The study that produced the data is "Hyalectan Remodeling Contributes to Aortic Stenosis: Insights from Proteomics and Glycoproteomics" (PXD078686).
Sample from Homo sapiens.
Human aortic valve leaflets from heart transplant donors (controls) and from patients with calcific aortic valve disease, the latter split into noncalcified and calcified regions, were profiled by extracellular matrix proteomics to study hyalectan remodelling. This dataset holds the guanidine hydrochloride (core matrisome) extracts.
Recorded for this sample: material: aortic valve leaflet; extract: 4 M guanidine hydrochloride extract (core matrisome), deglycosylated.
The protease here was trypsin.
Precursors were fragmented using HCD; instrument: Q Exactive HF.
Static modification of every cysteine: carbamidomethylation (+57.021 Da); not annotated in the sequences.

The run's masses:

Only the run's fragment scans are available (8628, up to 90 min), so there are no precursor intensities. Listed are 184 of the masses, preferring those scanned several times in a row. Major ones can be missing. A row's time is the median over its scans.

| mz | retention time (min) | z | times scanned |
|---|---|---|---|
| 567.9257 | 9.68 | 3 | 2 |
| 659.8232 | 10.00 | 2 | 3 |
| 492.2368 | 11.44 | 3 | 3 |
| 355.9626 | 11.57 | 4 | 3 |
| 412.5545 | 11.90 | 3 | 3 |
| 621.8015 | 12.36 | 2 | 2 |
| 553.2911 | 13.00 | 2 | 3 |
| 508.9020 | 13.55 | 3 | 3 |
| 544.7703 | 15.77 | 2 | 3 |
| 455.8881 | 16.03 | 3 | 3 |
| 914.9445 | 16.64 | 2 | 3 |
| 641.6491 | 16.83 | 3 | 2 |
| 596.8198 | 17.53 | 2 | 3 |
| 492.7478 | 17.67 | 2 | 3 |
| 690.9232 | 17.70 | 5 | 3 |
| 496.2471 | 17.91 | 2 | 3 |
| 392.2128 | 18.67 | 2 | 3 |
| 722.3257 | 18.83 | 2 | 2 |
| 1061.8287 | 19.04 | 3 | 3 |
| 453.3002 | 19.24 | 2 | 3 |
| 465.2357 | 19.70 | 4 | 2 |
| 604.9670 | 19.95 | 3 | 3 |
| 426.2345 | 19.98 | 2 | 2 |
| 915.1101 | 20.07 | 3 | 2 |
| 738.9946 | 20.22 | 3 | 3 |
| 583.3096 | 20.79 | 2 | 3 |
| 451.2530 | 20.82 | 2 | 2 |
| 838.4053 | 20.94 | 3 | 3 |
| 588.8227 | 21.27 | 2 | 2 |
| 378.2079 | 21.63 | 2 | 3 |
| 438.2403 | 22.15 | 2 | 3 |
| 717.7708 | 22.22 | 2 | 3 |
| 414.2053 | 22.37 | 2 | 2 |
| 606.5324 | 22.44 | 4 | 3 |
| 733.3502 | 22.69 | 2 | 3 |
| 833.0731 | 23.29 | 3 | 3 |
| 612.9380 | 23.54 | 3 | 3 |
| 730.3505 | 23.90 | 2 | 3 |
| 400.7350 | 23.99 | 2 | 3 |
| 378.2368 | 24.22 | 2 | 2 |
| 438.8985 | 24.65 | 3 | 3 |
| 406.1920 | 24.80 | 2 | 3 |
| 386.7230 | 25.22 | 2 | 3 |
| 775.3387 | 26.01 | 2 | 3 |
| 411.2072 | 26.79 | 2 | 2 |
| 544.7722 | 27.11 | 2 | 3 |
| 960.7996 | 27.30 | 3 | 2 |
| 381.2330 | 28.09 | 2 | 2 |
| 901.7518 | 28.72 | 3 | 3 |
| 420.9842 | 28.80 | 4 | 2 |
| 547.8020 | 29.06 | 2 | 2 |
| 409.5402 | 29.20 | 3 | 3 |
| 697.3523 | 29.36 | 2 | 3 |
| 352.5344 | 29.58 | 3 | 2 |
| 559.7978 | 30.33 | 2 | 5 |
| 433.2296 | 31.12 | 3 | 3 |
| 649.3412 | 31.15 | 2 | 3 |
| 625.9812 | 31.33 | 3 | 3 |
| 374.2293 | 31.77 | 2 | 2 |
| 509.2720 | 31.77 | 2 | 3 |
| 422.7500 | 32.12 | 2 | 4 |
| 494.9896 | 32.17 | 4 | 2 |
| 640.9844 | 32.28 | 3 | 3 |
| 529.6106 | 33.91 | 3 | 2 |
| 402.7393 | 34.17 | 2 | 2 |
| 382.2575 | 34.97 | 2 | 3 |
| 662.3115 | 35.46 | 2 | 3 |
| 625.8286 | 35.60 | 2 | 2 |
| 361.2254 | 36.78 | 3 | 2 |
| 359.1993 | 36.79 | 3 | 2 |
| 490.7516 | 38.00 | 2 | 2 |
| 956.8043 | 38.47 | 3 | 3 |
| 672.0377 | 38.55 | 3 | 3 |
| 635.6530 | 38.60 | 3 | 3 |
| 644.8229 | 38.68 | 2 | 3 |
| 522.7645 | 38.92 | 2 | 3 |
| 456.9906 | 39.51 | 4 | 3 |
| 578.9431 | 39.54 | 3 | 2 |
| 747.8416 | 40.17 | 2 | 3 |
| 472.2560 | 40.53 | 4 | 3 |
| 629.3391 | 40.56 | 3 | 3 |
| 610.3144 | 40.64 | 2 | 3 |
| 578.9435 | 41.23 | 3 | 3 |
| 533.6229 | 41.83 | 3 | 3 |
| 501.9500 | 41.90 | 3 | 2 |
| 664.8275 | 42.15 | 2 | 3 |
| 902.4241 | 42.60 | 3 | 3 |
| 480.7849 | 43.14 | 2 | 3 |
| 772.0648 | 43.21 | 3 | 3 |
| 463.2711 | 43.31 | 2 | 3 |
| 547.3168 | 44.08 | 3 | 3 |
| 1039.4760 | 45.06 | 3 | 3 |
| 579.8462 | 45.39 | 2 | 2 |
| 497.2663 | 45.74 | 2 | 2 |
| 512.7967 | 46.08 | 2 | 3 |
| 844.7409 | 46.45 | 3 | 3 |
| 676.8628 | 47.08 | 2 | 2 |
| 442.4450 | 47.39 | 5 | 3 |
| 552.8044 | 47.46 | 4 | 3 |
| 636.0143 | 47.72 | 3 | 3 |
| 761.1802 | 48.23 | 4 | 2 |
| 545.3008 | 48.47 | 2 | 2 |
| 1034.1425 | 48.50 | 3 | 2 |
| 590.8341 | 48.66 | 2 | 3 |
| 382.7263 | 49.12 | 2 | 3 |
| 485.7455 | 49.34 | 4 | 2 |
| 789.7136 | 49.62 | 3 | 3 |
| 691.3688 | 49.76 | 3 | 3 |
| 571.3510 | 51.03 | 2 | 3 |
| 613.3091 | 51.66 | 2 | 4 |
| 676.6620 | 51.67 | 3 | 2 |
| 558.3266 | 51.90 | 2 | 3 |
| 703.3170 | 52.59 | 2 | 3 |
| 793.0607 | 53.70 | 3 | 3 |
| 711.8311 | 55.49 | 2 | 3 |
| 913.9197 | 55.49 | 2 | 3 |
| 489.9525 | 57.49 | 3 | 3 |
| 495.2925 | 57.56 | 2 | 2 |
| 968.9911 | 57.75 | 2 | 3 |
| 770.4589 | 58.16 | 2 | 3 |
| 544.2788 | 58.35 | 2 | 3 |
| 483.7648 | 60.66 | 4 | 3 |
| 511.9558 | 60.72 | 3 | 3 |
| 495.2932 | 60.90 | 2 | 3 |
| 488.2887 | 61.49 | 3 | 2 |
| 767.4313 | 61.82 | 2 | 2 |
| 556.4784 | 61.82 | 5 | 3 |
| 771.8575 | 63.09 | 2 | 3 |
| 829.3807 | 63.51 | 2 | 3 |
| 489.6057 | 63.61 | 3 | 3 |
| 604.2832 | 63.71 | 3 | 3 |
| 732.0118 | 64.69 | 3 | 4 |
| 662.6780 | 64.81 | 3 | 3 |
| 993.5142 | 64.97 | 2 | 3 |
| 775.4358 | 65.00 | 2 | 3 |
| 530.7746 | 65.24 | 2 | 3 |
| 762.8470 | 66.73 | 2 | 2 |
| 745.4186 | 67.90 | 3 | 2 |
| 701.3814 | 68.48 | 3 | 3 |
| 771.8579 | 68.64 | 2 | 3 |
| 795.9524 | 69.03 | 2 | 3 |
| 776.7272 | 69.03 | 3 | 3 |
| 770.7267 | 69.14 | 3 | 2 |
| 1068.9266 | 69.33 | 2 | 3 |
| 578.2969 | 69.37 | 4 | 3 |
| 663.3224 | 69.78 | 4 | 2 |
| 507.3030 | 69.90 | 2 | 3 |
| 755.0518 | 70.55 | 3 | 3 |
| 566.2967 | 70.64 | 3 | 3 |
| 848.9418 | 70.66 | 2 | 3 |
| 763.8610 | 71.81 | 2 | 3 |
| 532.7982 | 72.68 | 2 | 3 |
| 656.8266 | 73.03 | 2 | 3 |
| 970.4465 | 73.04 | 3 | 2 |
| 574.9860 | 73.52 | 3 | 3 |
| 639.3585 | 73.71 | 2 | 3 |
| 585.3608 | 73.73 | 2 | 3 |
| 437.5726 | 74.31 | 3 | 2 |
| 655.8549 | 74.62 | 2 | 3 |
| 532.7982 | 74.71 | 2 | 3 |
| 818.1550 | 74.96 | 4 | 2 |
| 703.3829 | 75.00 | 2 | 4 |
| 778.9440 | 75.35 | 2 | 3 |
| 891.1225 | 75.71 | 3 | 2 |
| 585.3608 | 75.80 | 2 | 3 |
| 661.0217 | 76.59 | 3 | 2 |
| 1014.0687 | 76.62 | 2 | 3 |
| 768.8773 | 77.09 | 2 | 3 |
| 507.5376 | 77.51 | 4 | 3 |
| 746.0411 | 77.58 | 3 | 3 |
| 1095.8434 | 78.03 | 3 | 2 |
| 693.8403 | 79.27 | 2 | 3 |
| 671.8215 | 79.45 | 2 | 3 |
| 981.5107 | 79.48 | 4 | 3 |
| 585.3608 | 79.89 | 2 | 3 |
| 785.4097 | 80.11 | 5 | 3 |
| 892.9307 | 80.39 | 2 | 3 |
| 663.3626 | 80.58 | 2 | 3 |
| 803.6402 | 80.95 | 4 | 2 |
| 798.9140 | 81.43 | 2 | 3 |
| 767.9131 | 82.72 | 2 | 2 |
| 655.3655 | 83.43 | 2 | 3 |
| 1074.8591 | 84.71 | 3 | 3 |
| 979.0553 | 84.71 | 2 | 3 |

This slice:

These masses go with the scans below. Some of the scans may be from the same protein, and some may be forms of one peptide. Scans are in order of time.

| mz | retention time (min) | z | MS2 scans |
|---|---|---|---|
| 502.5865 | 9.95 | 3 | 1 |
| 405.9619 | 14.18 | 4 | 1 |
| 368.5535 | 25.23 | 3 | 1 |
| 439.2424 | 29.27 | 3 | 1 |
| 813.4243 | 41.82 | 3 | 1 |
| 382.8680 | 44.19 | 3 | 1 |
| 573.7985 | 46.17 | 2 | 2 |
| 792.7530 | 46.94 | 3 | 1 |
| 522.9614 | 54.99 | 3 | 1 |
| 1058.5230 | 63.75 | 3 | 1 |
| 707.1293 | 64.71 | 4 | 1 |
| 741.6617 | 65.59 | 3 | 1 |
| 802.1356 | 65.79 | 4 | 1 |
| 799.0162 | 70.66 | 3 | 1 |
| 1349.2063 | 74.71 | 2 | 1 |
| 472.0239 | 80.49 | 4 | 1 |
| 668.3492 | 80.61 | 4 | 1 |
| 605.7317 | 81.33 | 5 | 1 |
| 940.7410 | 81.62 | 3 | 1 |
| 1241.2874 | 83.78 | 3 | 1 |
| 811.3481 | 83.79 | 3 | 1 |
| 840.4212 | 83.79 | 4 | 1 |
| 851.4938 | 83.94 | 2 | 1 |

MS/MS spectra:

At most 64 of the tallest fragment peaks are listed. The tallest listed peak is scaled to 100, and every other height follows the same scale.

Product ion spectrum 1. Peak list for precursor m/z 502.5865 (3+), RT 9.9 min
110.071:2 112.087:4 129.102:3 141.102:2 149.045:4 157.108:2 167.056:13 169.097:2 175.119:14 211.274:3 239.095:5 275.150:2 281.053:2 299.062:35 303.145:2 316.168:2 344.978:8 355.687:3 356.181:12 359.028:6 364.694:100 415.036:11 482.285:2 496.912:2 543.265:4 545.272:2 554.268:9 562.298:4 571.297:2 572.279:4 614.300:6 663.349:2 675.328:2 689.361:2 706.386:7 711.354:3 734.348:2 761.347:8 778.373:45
Candidates:
- RYIETDPANRDR (99%)
Labelled peaks:
* 112.09 = R-NH3 immonium
* 141.10 = int. PA-CO
* 157.11 = y1-H2O
* 169.10 = int. PA
* 175.12 = y1
* 303.15 = b2-NH3
* 316.17 = y5^2
* 355.69 = y6-H2O^2
* 356.18 = y6-NH3^2
* 364.69 = y6^2
* 496.91 = precursor-NH3^3
* 543.27 = y4-NH3
* 545.27 = b4-NH3
* 554.27 = int. PANRD
* 562.30 = b4
* 614.30 = y5-NH3
* 663.35 = b5
* 675.33 = y11^2
* 711.35 = y6-NH3
* 761.35 = b6-NH3
* 778.37 = b6

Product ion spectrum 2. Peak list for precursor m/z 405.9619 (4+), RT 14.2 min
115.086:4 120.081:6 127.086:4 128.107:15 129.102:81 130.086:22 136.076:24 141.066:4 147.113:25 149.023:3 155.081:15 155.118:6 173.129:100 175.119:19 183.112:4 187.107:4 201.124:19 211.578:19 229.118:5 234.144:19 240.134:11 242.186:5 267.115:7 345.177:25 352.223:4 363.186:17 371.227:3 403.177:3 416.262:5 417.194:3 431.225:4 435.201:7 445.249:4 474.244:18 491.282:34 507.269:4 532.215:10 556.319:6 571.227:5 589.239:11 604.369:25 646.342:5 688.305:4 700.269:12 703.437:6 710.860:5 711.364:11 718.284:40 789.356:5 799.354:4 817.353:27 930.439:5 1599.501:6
Candidates:
- TVEMRDGEVIKESK (99%)
Labelled peaks:
* 129.10 = y1-H2O
* 130.09 = y1-NH3
* 147.11 = y1
* 173.13 = a2
* 183.11 = b2-H2O
* 201.12 = b2
* 229.12 = int. VE
* 234.14 = y2
* 242.19 = int. IK
* 345.18 = y3-H2O
* 352.22 = y6^2
* 363.19 = y3
* 371.23 = int. IKE
* 403.18 = int. MRD
* 417.19 = int. EMR
* 431.23 = y11^3
* 445.25 = y8^2
* 474.24 = y12^3
* 491.28 = y4
* 507.27 = y13^3
* 604.37 = y5
* 646.34 = y11^2
* 703.44 = y6
* 710.86 = y12^2
* 789.36 = b7

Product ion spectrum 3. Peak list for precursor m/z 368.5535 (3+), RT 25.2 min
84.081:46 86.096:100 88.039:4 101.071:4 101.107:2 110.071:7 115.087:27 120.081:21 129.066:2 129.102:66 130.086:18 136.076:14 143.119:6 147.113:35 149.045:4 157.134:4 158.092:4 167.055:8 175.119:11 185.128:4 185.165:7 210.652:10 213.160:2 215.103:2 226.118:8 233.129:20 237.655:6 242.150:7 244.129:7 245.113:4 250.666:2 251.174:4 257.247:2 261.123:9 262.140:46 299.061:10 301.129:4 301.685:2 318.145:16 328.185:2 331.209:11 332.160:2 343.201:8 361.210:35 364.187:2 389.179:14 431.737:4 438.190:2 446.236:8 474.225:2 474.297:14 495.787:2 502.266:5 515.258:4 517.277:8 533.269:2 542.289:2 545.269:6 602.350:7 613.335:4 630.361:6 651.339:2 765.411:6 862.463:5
Candidates:
- LKPYGALVDK (99%)
Labelled peaks:
* 84.08 = K-NH3 immonium
* 86.10 = L/I immonium
* 88.04 = D immonium
* 101.07 = int. GA-CO
* 101.11 = K immonium
* 129.07 = int. GA
* 129.10 = y1-H2O
* 130.09 = y1-NH3
* 136.08 = Y immonium
* 147.11 = y1
* 157.13 = int. AL-CO
* 185.13 = int. AL
* 185.17 = int. LV-CO
* 213.16 = int. LV
* 215.10 = int. VD
* 233.13 = int. PY-CO
* 244.13 = y2-H2O
* 245.11 = y2-NH3
* 261.12 = int. PY
* 262.14 = y2
* 301.69 = y6^2
* 318.15 = int. PYG
* 328.19 = int. LVD
* 343.20 = y3-H2O
* 361.21 = y3
* 389.18 = int. PYGA
* 431.74 = y8^2
* 474.30 = y4
* 495.79 = y9^2
* 502.27 = int. PYGAL
* 542.29 = b5-NH3
* 602.35 = y6
* 613.34 = b6-NH3
* 630.36 = b6
* 765.41 = y7
* 862.46 = y8
Further peaks fit a co-eluting peptide: AAVYHHFISDGVR/4 at m/z 368.69, with y1 175.12, b3 242.15, y3 331.21, y4 446.24, y5 533.27

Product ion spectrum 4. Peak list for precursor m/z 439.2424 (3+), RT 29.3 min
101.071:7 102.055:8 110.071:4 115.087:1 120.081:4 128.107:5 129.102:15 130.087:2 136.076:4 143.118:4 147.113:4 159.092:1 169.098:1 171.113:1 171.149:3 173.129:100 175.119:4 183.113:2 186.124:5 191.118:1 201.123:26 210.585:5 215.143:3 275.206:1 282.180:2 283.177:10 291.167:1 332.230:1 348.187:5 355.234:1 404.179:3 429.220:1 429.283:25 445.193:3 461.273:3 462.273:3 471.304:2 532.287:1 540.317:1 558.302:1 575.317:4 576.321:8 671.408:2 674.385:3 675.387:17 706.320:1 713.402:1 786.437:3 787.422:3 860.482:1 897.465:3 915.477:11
Candidates:
- TVTVEDLEPGKK (99%)
Labelled peaks:
* 102.06 = E immonium
* 129.10 = y1-H2O
* 130.09 = y1-NH3
* 147.11 = y1
* 173.13 = a2
* 183.11 = b2-H2O
* 186.12 = int. GK
* 201.12 = b2
* 215.14 = y4^2
* 275.21 = y2
* 283.18 = int. PGK
* 332.23 = y3
* 429.28 = y4
* 445.19 = int. TVED
* 540.32 = y5-H2O
* 558.30 = y10^2
* 671.41 = y6
* 786.44 = y7
* 897.47 = y8-H2O
* 915.48 = y8

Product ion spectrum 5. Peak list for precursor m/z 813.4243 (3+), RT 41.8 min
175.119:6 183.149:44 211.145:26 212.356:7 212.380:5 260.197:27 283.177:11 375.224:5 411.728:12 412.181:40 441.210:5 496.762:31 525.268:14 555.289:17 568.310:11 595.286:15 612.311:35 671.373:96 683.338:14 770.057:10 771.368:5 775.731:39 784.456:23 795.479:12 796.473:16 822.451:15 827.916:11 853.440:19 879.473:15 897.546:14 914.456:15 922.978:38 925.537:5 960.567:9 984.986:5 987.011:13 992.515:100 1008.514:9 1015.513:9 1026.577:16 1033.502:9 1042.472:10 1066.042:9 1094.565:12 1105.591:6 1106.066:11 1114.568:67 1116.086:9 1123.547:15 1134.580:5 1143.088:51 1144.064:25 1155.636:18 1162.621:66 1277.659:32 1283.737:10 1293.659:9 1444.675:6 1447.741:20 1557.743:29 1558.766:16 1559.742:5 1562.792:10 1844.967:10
Candidates:
- LPPTTTCQQQKEELLPAQDIK (99%)
Labelled peaks:
* 183.15 = a2
* 211.15 = b2
* 260.20 = y2
* 375.22 = y3
* 412.18 = int. PAQD
* 525.27 = int. PAQDI
* 671.37 = y6
* 771.37 = b7
* 775.73 = y20^3
* 784.46 = y7
* 827.92 = b14^2
* 897.55 = y8
* 914.46 = y15^2
* 1015.51 = y17^2
* 1026.58 = y9
* 1066.04 = y18^2
* 1106.07 = y19-NH3^2
* 1114.57 = y19^2
* 1155.64 = y10
* 1283.74 = y11

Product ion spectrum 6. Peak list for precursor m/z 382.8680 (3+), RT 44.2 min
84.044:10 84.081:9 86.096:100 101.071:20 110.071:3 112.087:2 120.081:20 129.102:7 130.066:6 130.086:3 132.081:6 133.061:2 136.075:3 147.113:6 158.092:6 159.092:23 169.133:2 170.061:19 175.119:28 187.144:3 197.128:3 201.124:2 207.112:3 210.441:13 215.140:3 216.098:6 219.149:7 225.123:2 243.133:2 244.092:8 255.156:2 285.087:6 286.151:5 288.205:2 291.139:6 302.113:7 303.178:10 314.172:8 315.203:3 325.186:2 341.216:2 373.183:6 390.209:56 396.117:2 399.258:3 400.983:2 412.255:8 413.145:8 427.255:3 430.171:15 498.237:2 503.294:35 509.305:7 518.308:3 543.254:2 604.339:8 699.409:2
Candidates:
- WDQLTLSQR (99%)
Labelled peaks:
* 84.04 = Q-NH3 immonium
* 86.10 = L/I immonium
* 101.07 = Q immonium
* 112.09 = R-NH3 immonium
* 158.09 = y1-NH3
* 159.09 = W immonium
* 175.12 = y1
* 187.14 = int. LT-CO
* 197.13 = int. LT-H2O
* 201.12 = int. LS
* 215.14 = int. LT
* 216.10 = int. SQ
* 244.09 = int. DQ
* 286.15 = y2-NH3
* 302.11 = b2
* 303.18 = y2
* 373.18 = y3-NH3
* 390.21 = y3
* 413.15 = b3-NH3
* 430.17 = b3
* 503.29 = y4
* 543.25 = b4
* 604.34 = y5
* 699.41 = y6-H2O

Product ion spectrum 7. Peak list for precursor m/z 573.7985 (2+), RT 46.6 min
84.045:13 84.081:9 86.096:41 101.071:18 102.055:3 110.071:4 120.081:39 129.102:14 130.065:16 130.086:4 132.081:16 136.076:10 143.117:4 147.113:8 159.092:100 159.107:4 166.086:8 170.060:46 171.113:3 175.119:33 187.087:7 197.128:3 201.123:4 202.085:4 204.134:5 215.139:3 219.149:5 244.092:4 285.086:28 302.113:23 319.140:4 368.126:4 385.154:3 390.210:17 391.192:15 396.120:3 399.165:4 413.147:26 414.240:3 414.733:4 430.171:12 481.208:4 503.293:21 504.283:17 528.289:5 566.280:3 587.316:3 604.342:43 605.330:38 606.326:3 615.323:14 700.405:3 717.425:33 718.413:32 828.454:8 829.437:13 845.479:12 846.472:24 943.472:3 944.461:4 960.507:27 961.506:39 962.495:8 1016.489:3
Same neutral mass as scan 6, in a different charge state, but 2 min later. The peaks in common include scan 6's b2, b3, y1, y3, y4 and y5.
Candidates:
- WDQLTLSQR (99%)
Labelled peaks:
* 84.05 = Q-NH3 immonium
* 86.10 = L/I immonium
* 101.07 = Q immonium
* 159.09 = W immonium
* 175.12 = y1
* 197.13 = int. LT-H2O
* 201.12 = int. LS
* 215.14 = int. LT
* 244.09 = int. DQ
* 302.11 = b2
* 390.21 = y3
* 413.15 = b3-NH3
* 414.24 = y7-H2O^2
* 414.73 = y7-NH3^2
* 430.17 = b3
* 503.29 = y4
* 587.32 = y5-NH3
* 604.34 = y5
* 700.41 = y6-NH3
* 717.43 = y6
* 828.45 = y7-NH3
* 845.48 = y7
* 943.47 = y8-NH3
* 960.51 = y8

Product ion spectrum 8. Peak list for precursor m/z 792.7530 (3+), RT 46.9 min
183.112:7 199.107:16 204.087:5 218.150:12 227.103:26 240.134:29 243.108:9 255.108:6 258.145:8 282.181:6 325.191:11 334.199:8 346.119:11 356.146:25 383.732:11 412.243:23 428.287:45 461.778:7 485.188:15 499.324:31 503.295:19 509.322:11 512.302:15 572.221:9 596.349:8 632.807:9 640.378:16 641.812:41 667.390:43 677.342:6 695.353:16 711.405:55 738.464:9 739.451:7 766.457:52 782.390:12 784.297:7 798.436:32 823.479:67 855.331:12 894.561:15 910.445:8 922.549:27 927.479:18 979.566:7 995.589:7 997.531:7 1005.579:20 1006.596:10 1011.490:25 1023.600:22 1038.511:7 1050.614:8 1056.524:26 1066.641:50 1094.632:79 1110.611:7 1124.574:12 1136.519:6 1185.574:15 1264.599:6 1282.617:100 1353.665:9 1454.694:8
Candidates:
- RVGPVSAVGVTAPEEESPDAPLAK (99%)
Labelled peaks:
* 199.11 = int. PE-CO
* 218.15 = y2
* 227.10 = int. PE
* 240.13 = int. VSA-H2O
* 258.15 = int. VSA
* 282.18 = int. APL
* 325.19 = b7-H2O^2
* 334.20 = b7^2
* 356.15 = int. PEE
* 383.73 = b8^2
* 412.24 = b9^2
* 428.29 = y4
* 461.78 = b10^2
* 485.19 = int. PEEE
* 499.32 = y5
* 503.30 = b11-H2O^2
* 509.32 = b5
* 512.30 = b11^2
* 572.22 = int. PEEES
* 596.35 = b6
* 632.81 = y12-H2O^2
* 641.81 = y12^2
* 667.39 = b7
* 711.41 = y7
* 738.46 = a8
* 766.46 = b8
* 798.44 = y8
* 823.48 = b9
* 910.45 = y9-NH3
* 922.55 = b10
* 927.48 = y9
* 1005.58 = b11-H2O
* 1023.60 = b11
* 1038.51 = y10-H2O
* 1056.52 = y10
* 1066.64 = a12
* 1094.63 = b12
* 1185.57 = y11
* 1264.60 = y12-H2O
* 1282.62 = y12
* 1353.67 = y13
* 1454.69 = y14

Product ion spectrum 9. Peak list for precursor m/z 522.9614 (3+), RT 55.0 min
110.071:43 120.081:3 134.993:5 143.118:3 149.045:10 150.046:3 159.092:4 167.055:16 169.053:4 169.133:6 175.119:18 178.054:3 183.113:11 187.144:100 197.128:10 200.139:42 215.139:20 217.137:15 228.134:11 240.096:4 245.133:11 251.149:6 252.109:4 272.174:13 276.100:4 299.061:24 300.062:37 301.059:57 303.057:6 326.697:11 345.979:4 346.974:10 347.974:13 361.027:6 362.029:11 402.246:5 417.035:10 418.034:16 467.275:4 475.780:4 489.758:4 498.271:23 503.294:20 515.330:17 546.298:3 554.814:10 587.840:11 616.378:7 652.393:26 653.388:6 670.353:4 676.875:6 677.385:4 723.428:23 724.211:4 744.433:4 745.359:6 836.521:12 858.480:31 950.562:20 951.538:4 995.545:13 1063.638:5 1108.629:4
Candidates:
- TLMILHNQITGIGR (90%)
Labelled peaks:
* 110.07 = H immonium
* 175.12 = y1
* 187.14 = a2
* 197.13 = b2-H2O
* 215.14 = b2
* 228.13 = int. GIG
* 402.25 = y4
* 489.76 = y9-NH3^2
* 498.27 = y9^2
* 503.29 = y5
* 546.30 = y10-NH3^2
* 554.81 = y10^2
* 616.38 = y6
* 676.88 = y12^2
* 744.43 = y7
* 858.48 = y8
* 995.55 = y9
* 1108.63 = y10

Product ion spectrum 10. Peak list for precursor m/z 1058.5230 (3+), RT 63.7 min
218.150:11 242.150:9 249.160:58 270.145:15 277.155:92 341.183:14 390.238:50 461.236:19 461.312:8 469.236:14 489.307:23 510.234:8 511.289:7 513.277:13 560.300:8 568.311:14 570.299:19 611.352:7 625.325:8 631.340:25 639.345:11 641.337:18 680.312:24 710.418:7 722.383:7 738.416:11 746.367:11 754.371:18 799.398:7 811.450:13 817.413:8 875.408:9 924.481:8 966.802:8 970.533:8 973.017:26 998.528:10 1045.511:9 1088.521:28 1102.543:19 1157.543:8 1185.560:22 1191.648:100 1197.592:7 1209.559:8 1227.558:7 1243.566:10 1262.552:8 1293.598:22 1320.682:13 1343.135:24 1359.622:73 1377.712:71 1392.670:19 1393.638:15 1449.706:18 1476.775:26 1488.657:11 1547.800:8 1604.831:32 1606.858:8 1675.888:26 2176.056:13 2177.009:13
Candidates:
- YLIVVTDGHPLEGYKEPCGGLEDAVNEAK (99%)
Labelled peaks:
* 218.15 = y2
* 249.16 = a2
* 277.16 = b2
* 390.24 = b3
* 461.24 = y4
* 461.31 = a4
* 489.31 = b4
* 560.30 = y5
* 631.34 = y6
* 680.31 = y13^2
* 746.37 = y7
* 875.41 = y8
* 970.53 = a9
* 998.53 = b9
* 1045.51 = y10
* 1088.52 = y20^2
* 1102.54 = y11
* 1185.56 = y22^2
* 1262.55 = y12
* 1293.60 = y24^2
* 1343.14 = y25^2
* 1359.62 = y13
* 1392.67 = y26^2
* 1488.66 = y14
* 2176.06 = y20

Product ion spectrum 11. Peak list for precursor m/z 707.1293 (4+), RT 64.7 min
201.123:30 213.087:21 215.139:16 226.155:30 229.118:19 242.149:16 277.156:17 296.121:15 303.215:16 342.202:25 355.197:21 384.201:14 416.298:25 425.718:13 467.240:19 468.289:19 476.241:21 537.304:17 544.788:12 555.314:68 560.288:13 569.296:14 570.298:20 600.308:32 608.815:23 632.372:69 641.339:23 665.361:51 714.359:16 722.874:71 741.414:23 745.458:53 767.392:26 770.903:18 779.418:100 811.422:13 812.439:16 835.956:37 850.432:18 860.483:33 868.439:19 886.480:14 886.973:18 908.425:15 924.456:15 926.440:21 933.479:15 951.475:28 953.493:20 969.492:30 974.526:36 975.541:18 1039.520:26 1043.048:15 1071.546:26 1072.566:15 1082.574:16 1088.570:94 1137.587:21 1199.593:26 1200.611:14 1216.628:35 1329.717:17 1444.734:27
Candidates:
- SVPKEISPDTTLLDLQNNDISELRK (99%)
Labelled peaks:
* 201.12 = int. IS
* 213.09 = int. PD
* 215.14 = int. TL
* 226.16 = int. PK
* 229.12 = int. LD
* 242.15 = int. LQ
* 303.22 = y2
* 342.20 = int. LLD
* 355.20 = int. PKE
* 416.30 = y3
* 544.79 = y9^2
* 555.31 = int. PKEIS
* 569.30 = b11-H2O^2
* 600.31 = y10-NH3^2
* 608.82 = y10^2
* 632.37 = y5
* 665.36 = y11^2
* 714.36 = y12-NH3^2
* 722.87 = y12^2
* 741.41 = b7
* 745.46 = y6
* 770.90 = y13-NH3^2
* 779.42 = y13^2
* 835.96 = y14^2
* 860.48 = y7
* 886.48 = y15^2
* 953.49 = b9
* 974.53 = y8
* 1043.05 = y18^2
* 1071.55 = y9-NH3
* 1088.57 = y9
* 1137.59 = b11-H2O
* 1199.59 = y10-NH3
* 1216.63 = y10
* 1329.72 = y11
* 1444.73 = y12

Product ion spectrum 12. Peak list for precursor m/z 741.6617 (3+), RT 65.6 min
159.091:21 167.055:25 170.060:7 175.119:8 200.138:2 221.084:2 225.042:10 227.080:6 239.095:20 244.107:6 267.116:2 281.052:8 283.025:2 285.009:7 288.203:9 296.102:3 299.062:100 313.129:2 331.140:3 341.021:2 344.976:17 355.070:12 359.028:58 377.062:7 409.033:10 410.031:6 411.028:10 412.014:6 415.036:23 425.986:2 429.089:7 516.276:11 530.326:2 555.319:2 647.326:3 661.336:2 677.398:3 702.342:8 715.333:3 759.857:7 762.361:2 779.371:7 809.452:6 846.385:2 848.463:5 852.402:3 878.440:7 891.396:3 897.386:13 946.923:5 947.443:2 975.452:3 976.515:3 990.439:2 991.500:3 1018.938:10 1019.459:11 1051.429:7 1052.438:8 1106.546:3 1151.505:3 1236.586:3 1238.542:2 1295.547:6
Candidates:
- WGSVCDDAWDLRDAAVACR (99%)
Labelled peaks:
* 159.09 = W immonium
* 175.12 = y1
* 244.11 = b2
* 313.13 = b3-H2O
* 331.14 = b3
* 516.28 = y9^2
* 647.33 = y6
* 702.34 = y12^2
* 759.86 = y13^2
* 762.36 = y7
* 897.39 = y15^2
* 946.92 = y16^2
* 990.44 = y17^2
* 1018.94 = y18^2

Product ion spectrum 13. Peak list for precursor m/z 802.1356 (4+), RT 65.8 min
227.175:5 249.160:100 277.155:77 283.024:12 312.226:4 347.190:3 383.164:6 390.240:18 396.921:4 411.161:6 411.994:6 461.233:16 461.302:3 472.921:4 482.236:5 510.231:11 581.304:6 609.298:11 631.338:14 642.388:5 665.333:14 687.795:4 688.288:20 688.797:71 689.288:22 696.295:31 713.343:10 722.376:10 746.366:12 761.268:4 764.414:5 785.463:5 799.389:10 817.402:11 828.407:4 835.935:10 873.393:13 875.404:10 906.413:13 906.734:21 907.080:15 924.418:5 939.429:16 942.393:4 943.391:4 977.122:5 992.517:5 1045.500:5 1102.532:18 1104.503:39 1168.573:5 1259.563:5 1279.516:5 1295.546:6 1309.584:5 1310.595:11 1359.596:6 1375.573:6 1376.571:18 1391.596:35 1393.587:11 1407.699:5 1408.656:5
Candidates:
- YLIVVTDGHP(+15.99)LEGYKEP(+15.99)CGGLEDAVNEAK (30%)
- other (70%)
Labelled peaks:
* 227.18 = int. LI
* 249.16 = a2
* 277.16 = b2
* 312.23 = int. IVV
* 347.19 = y3
* 390.24 = b3
* 411.16 = int. TDGH
* 461.23 = y4
* 631.34 = y6
* 746.37 = y7
* 873.39 = y24^3
* 875.40 = y8
* 906.41 = y25^3
* 939.43 = y26^3
* 977.12 = y27^3
* 1045.50 = y10
* 1102.53 = y11
* 1104.50 = y20^2
* 1309.58 = y24^2
* 1408.66 = y26^2

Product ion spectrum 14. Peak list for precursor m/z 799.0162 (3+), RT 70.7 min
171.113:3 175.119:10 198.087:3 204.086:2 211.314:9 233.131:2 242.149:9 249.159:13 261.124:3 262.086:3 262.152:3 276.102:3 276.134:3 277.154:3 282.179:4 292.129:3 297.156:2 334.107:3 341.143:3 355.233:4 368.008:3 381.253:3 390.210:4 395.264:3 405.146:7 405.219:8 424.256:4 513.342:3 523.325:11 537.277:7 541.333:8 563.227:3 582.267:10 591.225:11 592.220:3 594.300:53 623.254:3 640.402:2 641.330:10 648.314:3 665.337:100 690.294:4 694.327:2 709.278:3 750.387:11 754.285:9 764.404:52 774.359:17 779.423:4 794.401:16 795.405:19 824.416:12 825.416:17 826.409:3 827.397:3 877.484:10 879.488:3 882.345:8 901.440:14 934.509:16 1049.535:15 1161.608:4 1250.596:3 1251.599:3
Candidates: not identified

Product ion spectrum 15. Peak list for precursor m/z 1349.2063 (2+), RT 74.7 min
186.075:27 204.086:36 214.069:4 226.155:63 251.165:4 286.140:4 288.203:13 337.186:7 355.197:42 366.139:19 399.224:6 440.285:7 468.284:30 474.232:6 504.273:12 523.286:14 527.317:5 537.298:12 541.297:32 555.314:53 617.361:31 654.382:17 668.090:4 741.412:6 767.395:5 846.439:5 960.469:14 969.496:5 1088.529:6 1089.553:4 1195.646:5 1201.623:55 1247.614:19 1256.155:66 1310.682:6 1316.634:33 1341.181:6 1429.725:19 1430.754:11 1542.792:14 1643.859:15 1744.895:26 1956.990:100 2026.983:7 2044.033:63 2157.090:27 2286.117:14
Compared with scan 11, this peptide measures about 128.09 Da lighter. Shared peaks include that scan's b7. Shifted by that mass: scan 11's y3 to 288.20 (y2 here), y5 to 504.27 (y4 here), y6 to 617.36 (y5 here), y8 to 846.44 (y7 here), y9 to 960.47 (y8 here).
Candidates:
- SVPKEISPDTTLLDLQNNDISELR (99%)
Labelled peaks:
* 226.16 = int. PK
* 288.20 = y2
* 337.19 = int. PKE-H2O
* 355.20 = int. PKE
* 468.28 = int. PKEI
* 504.27 = y4
* 523.29 = b5-H2O
* 541.30 = b5
* 555.31 = int. PKEIS
* 617.36 = y5
* 654.38 = b6
* 741.41 = b7
* 846.44 = y7
* 960.47 = y8
* 1088.53 = y9
* 1201.62 = y10
* 1247.61 = y22-NH3^2
* 1256.16 = y22^2
* 1316.63 = y11
* 1429.73 = y12
* 1542.79 = y13
* 1643.86 = y14
* 1744.90 = y15
* 1956.99 = y17
* 2026.98 = y18-NH3
* 2044.03 = y18
* 2157.09 = y19
* 2286.12 = y20

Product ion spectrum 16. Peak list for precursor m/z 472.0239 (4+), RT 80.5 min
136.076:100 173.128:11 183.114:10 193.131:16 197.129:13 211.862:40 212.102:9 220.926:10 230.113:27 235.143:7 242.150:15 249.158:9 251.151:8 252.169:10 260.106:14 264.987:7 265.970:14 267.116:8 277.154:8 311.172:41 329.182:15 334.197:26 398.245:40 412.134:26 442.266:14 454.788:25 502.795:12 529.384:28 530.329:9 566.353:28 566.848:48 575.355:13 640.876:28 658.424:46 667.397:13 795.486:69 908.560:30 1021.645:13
Candidates:
- VTQLYMQLLHEIIRK (99%)
Labelled peaks:
* 136.08 = Y immonium
* 173.13 = a2
* 183.11 = b2-H2O
* 212.10 = int. TQ-H2O
* 230.11 = int. TQ
* 242.15 = int. QL
* 249.16 = int. LY-CO
* 251.15 = int. LH
* 260.11 = int. MQ
* 277.15 = int. LY
* 311.17 = b3-H2O
* 329.18 = b3
* 398.25 = y6^2
* 442.27 = b4
* 454.79 = y7^2
* 529.38 = y4
* 566.35 = y9-H2O^2
* 566.85 = y9-NH3^2
* 575.36 = y9^2
* 640.88 = y10^2
* 658.42 = y5
* 795.49 = y6
* 908.56 = y7
* 1021.65 = y8

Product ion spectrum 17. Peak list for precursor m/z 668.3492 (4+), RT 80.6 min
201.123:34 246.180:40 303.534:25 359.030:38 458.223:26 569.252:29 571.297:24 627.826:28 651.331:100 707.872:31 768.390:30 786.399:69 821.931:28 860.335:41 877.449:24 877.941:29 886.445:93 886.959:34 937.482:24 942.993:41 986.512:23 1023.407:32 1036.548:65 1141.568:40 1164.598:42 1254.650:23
Candidates: unknown

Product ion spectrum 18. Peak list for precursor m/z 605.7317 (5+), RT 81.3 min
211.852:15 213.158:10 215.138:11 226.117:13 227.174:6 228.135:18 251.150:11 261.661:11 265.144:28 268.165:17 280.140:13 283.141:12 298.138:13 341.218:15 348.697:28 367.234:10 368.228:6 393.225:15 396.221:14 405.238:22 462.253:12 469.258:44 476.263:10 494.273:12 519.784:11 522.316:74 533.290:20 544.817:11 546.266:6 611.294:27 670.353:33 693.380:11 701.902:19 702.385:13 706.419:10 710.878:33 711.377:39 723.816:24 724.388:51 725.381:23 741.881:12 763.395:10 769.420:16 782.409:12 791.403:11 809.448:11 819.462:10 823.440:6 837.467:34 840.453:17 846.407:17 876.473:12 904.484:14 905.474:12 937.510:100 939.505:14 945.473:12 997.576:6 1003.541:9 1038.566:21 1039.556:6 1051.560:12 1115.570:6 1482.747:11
Candidates:
- LLSHCLLVTLAAHLPAEFTPAVHASLDK (90%)
Labelled peaks:
* 227.17 = b2
* 268.17 = int. PAV
* 280.14 = int. AAH
* 298.14 = int. PAE
* 393.23 = int. LAAH
* 462.25 = y4
* 469.26 = y9^2
* 476.26 = int. PAVHA
* 519.78 = y10^2
* 533.29 = y5
* 611.29 = b5
* 670.35 = y6
* 724.39 = b6
* 741.88 = y14^2
* 769.42 = y7
* 819.46 = b7-H2O
* 823.44 = y8-NH3
* 837.47 = b7
* 840.45 = y8
* 904.48 = y25^3
* 937.51 = y9
* 1038.57 = y10
* 1482.75 = y14

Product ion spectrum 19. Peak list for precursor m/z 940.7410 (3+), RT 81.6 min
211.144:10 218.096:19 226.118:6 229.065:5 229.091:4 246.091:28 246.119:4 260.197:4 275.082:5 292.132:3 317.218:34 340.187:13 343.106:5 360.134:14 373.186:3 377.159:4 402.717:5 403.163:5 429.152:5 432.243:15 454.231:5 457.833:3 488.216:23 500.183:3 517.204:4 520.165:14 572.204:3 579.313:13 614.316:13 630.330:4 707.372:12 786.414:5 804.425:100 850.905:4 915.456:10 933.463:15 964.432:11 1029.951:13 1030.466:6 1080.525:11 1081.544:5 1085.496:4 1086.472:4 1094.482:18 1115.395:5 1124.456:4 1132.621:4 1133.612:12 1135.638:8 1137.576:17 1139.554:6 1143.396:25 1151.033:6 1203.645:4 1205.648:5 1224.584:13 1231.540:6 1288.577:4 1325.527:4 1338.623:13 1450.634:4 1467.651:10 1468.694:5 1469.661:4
Candidates: no peptide assigned

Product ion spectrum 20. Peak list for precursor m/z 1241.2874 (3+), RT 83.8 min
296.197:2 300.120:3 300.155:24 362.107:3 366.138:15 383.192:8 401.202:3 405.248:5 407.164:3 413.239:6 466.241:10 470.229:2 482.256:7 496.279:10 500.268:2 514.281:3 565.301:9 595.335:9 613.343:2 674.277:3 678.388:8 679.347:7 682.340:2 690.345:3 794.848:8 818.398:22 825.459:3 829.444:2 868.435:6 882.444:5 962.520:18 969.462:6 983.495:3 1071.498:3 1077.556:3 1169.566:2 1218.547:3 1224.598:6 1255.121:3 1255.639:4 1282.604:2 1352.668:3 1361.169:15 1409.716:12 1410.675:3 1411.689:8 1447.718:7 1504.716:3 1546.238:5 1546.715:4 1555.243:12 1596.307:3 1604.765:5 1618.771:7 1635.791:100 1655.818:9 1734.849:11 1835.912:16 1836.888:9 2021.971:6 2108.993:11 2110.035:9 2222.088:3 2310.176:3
Candidates:
- LGELTVTDATPDSLSLSWTVPEGQFDHFLVQYR (99%)
Labelled peaks:
* 300.12 = int. PDS
* 300.16 = b3
* 383.19 = int. VPEG
* 401.20 = int. GELT
* 413.24 = b4
* 466.24 = y3
* 496.28 = b5-H2O
* 514.28 = b5
* 565.30 = y4
* 595.34 = b6-H2O
* 674.28 = int. PEGQFD
* 678.39 = y5
* 818.40 = y13^2
* 825.46 = y6
* 829.44 = b8
* 882.44 = b9-H2O
* 962.52 = y7
* 983.50 = b10-H2O
* 1077.56 = y8
* 1224.60 = y9
* 1255.12 = y21^2
* 1282.60 = b13-H2O
* 1352.67 = y10
* 1361.17 = y23^2
* 1409.72 = y11
* 1411.69 = y24^2
* 1504.72 = y26^2
* 1546.24 = y27-H2O^2
* 1546.72 = y27-NH3^2
* 1555.24 = y27^2
* 1604.77 = y28^2
* 1618.77 = y13-NH3
* 1635.79 = y13
* 1734.85 = y14
* 1835.91 = y15
* 2021.97 = y16
* 2108.99 = y17
* 2222.09 = y18

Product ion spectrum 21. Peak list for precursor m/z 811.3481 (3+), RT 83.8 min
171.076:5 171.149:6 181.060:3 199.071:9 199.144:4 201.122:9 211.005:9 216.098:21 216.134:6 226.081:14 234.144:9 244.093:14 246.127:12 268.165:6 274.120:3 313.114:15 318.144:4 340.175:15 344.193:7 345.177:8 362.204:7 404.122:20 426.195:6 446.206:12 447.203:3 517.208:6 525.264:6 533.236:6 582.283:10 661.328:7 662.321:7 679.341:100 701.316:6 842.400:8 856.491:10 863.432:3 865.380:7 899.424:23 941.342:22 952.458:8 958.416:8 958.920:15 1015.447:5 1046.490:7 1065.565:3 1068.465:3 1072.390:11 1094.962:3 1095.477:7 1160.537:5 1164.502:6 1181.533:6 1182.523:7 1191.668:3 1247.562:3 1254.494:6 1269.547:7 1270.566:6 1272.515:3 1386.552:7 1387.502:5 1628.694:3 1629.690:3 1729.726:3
Candidates:
- NECLWTDMLSNFGYPGYQSK with a sodium ion in place of a proton (+21.982 Da) (unlocalised) (90%)
Labelled peaks:
* 201.12 = int. LS
* 216.10 = a2
* 216.13 = y2-H2O
* 226.08 = b2-H2O
* 234.14 = y2
* 244.09 = b2
* 246.13 = int. CL-CO
* 274.12 = int. CL
* 318.14 = int. GYP
* 340.18 = y6^2
* 344.19 = y3-H2O
* 345.18 = y3-NH3
* 362.20 = y3
* 404.12 = b3
* 446.21 = int. MLSN
* 517.21 = b4
* 525.26 = y4
* 533.24 = int. PGYQS
* 582.28 = y5
* 661.33 = y6-H2O
* 662.32 = y6-NH3
* 679.34 = y6
* 842.40 = y7
* 865.38 = y15^2
* 899.42 = y8
* 941.34 = b7
* 958.42 = y16^2
* 958.92 = y16^2 M+1
* 1046.49 = y9
* 1072.39 = b8
* 1094.96 = y18^2
* 1160.54 = y10
* 1247.56 = y11
* 1254.49 = b10-H2O
* 1272.52 = b10
* 1386.55 = b11
* 1628.69 = y14
* 1629.69 = y14 M+1
* 1729.73 = y15

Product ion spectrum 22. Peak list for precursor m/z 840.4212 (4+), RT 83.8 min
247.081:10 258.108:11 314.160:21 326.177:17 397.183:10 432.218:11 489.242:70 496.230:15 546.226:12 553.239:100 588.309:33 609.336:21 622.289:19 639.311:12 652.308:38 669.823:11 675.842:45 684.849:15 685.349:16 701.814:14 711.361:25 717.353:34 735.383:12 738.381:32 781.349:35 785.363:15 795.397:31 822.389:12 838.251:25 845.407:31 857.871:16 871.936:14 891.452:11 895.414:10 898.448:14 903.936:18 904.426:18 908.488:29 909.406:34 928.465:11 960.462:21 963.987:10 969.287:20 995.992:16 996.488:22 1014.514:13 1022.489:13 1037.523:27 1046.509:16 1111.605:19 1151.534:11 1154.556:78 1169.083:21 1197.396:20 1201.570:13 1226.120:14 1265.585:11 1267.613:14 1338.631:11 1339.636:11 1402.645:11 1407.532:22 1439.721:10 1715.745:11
Candidates:
- RPNGEKYDPDSILYLCLGIQQYLFENGR (60%)
- other (40%)
Labelled peaks:
* 622.29 = y5
* 735.38 = y6
* 898.45 = y7
* 928.47 = y15-H2O^2
* 960.46 = b8
* 1037.52 = b18-H2O^2
* 1046.51 = b18^2
* 1154.56 = y9

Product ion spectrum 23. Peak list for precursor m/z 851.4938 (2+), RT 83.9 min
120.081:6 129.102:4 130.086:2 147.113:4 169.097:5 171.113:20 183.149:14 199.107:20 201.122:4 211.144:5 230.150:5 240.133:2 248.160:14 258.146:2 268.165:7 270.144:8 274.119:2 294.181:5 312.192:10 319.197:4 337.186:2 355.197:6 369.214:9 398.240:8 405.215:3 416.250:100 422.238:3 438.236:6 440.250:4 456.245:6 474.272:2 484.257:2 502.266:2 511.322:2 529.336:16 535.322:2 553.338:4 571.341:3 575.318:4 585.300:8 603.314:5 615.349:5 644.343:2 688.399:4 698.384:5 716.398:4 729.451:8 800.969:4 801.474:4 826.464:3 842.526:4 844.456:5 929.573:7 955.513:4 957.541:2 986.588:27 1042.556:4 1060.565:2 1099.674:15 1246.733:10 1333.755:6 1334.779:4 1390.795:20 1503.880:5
Candidates:
- TPIGSFLGSLSLLPATK (99%)
Labelled peaks:
* 120.08 = F immonium
* 129.10 = y1-H2O
* 130.09 = y1-NH3
* 147.11 = y1
* 169.10 = int. PA
* 171.11 = a2
* 183.15 = int. PI-CO
* 199.11 = b2
* 201.12 = int. SL
* 211.14 = int. PI
* 230.15 = y2-H2O
* 240.13 = int. IGS-H2O
* 248.16 = y2
* 258.15 = int. IGS
* 268.17 = int. PIG
* 270.14 = int. PAT
* 294.18 = b3-H2O
* 312.19 = b3
* 319.20 = y3
* 355.20 = int. PIGS
* 369.21 = b4
* 398.24 = y4-H2O
* 405.22 = int. IGSF
* 416.25 = y4
* 438.24 = b5-H2O
* 456.25 = b5
* 502.27 = int. PIGSF
* 511.32 = y5-H2O
* 529.34 = y5
* 575.32 = a6
* 585.30 = b6-H2O
* 603.31 = b6
* 615.35 = int. PIGSFL
* 688.40 = a7
* 698.38 = b7-H2O
* 716.40 = b7
* 729.45 = y7
* 800.97 = y16^2
* 801.47 = y16^2 M+1
* 929.57 = y9
* 986.59 = y10
* 1042.56 = b11-H2O
* 1060.57 = b11
* 1099.67 = y11
* 1246.73 = y12
* 1390.80 = y14
* 1503.88 = y15

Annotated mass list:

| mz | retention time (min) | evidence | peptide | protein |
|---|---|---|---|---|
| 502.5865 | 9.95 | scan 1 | RYIETDPANRDR | GSN |
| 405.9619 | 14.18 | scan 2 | TVEMRDGEVIKESK | GFAP |
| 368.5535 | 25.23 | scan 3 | LKPYGALVDK | COL6A1 |
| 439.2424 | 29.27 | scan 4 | TVTVEDLEPGKK | TNXB |
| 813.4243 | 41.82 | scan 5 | LPPTTTCQQQKEELLPAQDIK | CFB |
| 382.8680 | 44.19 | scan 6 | WDQLTLSQR | TIMP3 |
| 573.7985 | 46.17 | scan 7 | WDQLTLSQR | TIMP3 |
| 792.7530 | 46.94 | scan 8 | RVGPVSAVGVTAPEEESPDAPLAK | TNXB |
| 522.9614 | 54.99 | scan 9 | TLMILHNQITGIGR | PODN |
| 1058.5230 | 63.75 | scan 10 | YLIVVTDGHPLEGYKEPCGGLEDAVNEAK | COL6A1 |
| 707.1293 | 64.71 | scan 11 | SVPKEISPDTTLLDLQNNDISELRK | BGN |
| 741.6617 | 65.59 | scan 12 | WGSVCDDAWDLRDAAVACR | SSC5D |
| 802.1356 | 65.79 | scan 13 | YLIVVTDGHP(+15.99)LEGYKEP(+15.99)CGGLEDAVNEAK (only a guess) | COL6A1, if the peptide is right |
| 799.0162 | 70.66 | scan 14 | unassigned | - |
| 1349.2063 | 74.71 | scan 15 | SVPKEISPDTTLLDLQNNDISELR | BGN |
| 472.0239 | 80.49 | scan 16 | VTQLYMQLLHEIIRK | ANGPTL2 (or a close relative) |
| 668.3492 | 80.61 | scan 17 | unassigned | - |
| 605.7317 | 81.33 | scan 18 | LLSHCLLVTLAAHLPAEFTPAVHASLDK | HBA1 (or a close relative) |
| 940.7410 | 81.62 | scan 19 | unassigned | - |
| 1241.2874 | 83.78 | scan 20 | LGELTVTDATPDSLSLSWTVPEGQFDHFLVQYR | TNXB |
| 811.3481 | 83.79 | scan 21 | NECLWTDMLSNFGYPGYQSK with a sodium ion in place of a proton (+21.982 Da) (unlocalised) | TIMP3 |
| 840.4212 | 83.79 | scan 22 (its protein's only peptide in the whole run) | RPNGEKYDPDSILYLCLGIQQYLFENGR (uncertain) | ZMYM4, if the peptide is right (rests on one peptide) |
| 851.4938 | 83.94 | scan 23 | TPIGSFLGSLSLLPATK | ACAT1 |

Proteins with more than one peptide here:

- Scans 3 and 10: 2 peptides of Collagen alpha-1(VI) chain (COL6A1, P12109). These scans cover residues 52-61 and 152-180 of its 1028 residues. Scan 13 may belong here too.
- Scans 4, 8 and 20: 3 peptides of Tenascin-X (TNXB, P22105). These scans cover residues 1990-2022, 2171-2194 and 3501-3512 of its 4244 residues.
- Scans 6, 7 and 21: 2 peptides of Metalloproteinase inhibitor 3 (TIMP3, P35625). These scans cover residues 124-132 and 161-180 of its 211 residues.
- Scans 11 and 15: 2 peptides of Biglycan (BGN, P21810). These scans cover residues 83-107 of its 368 residues.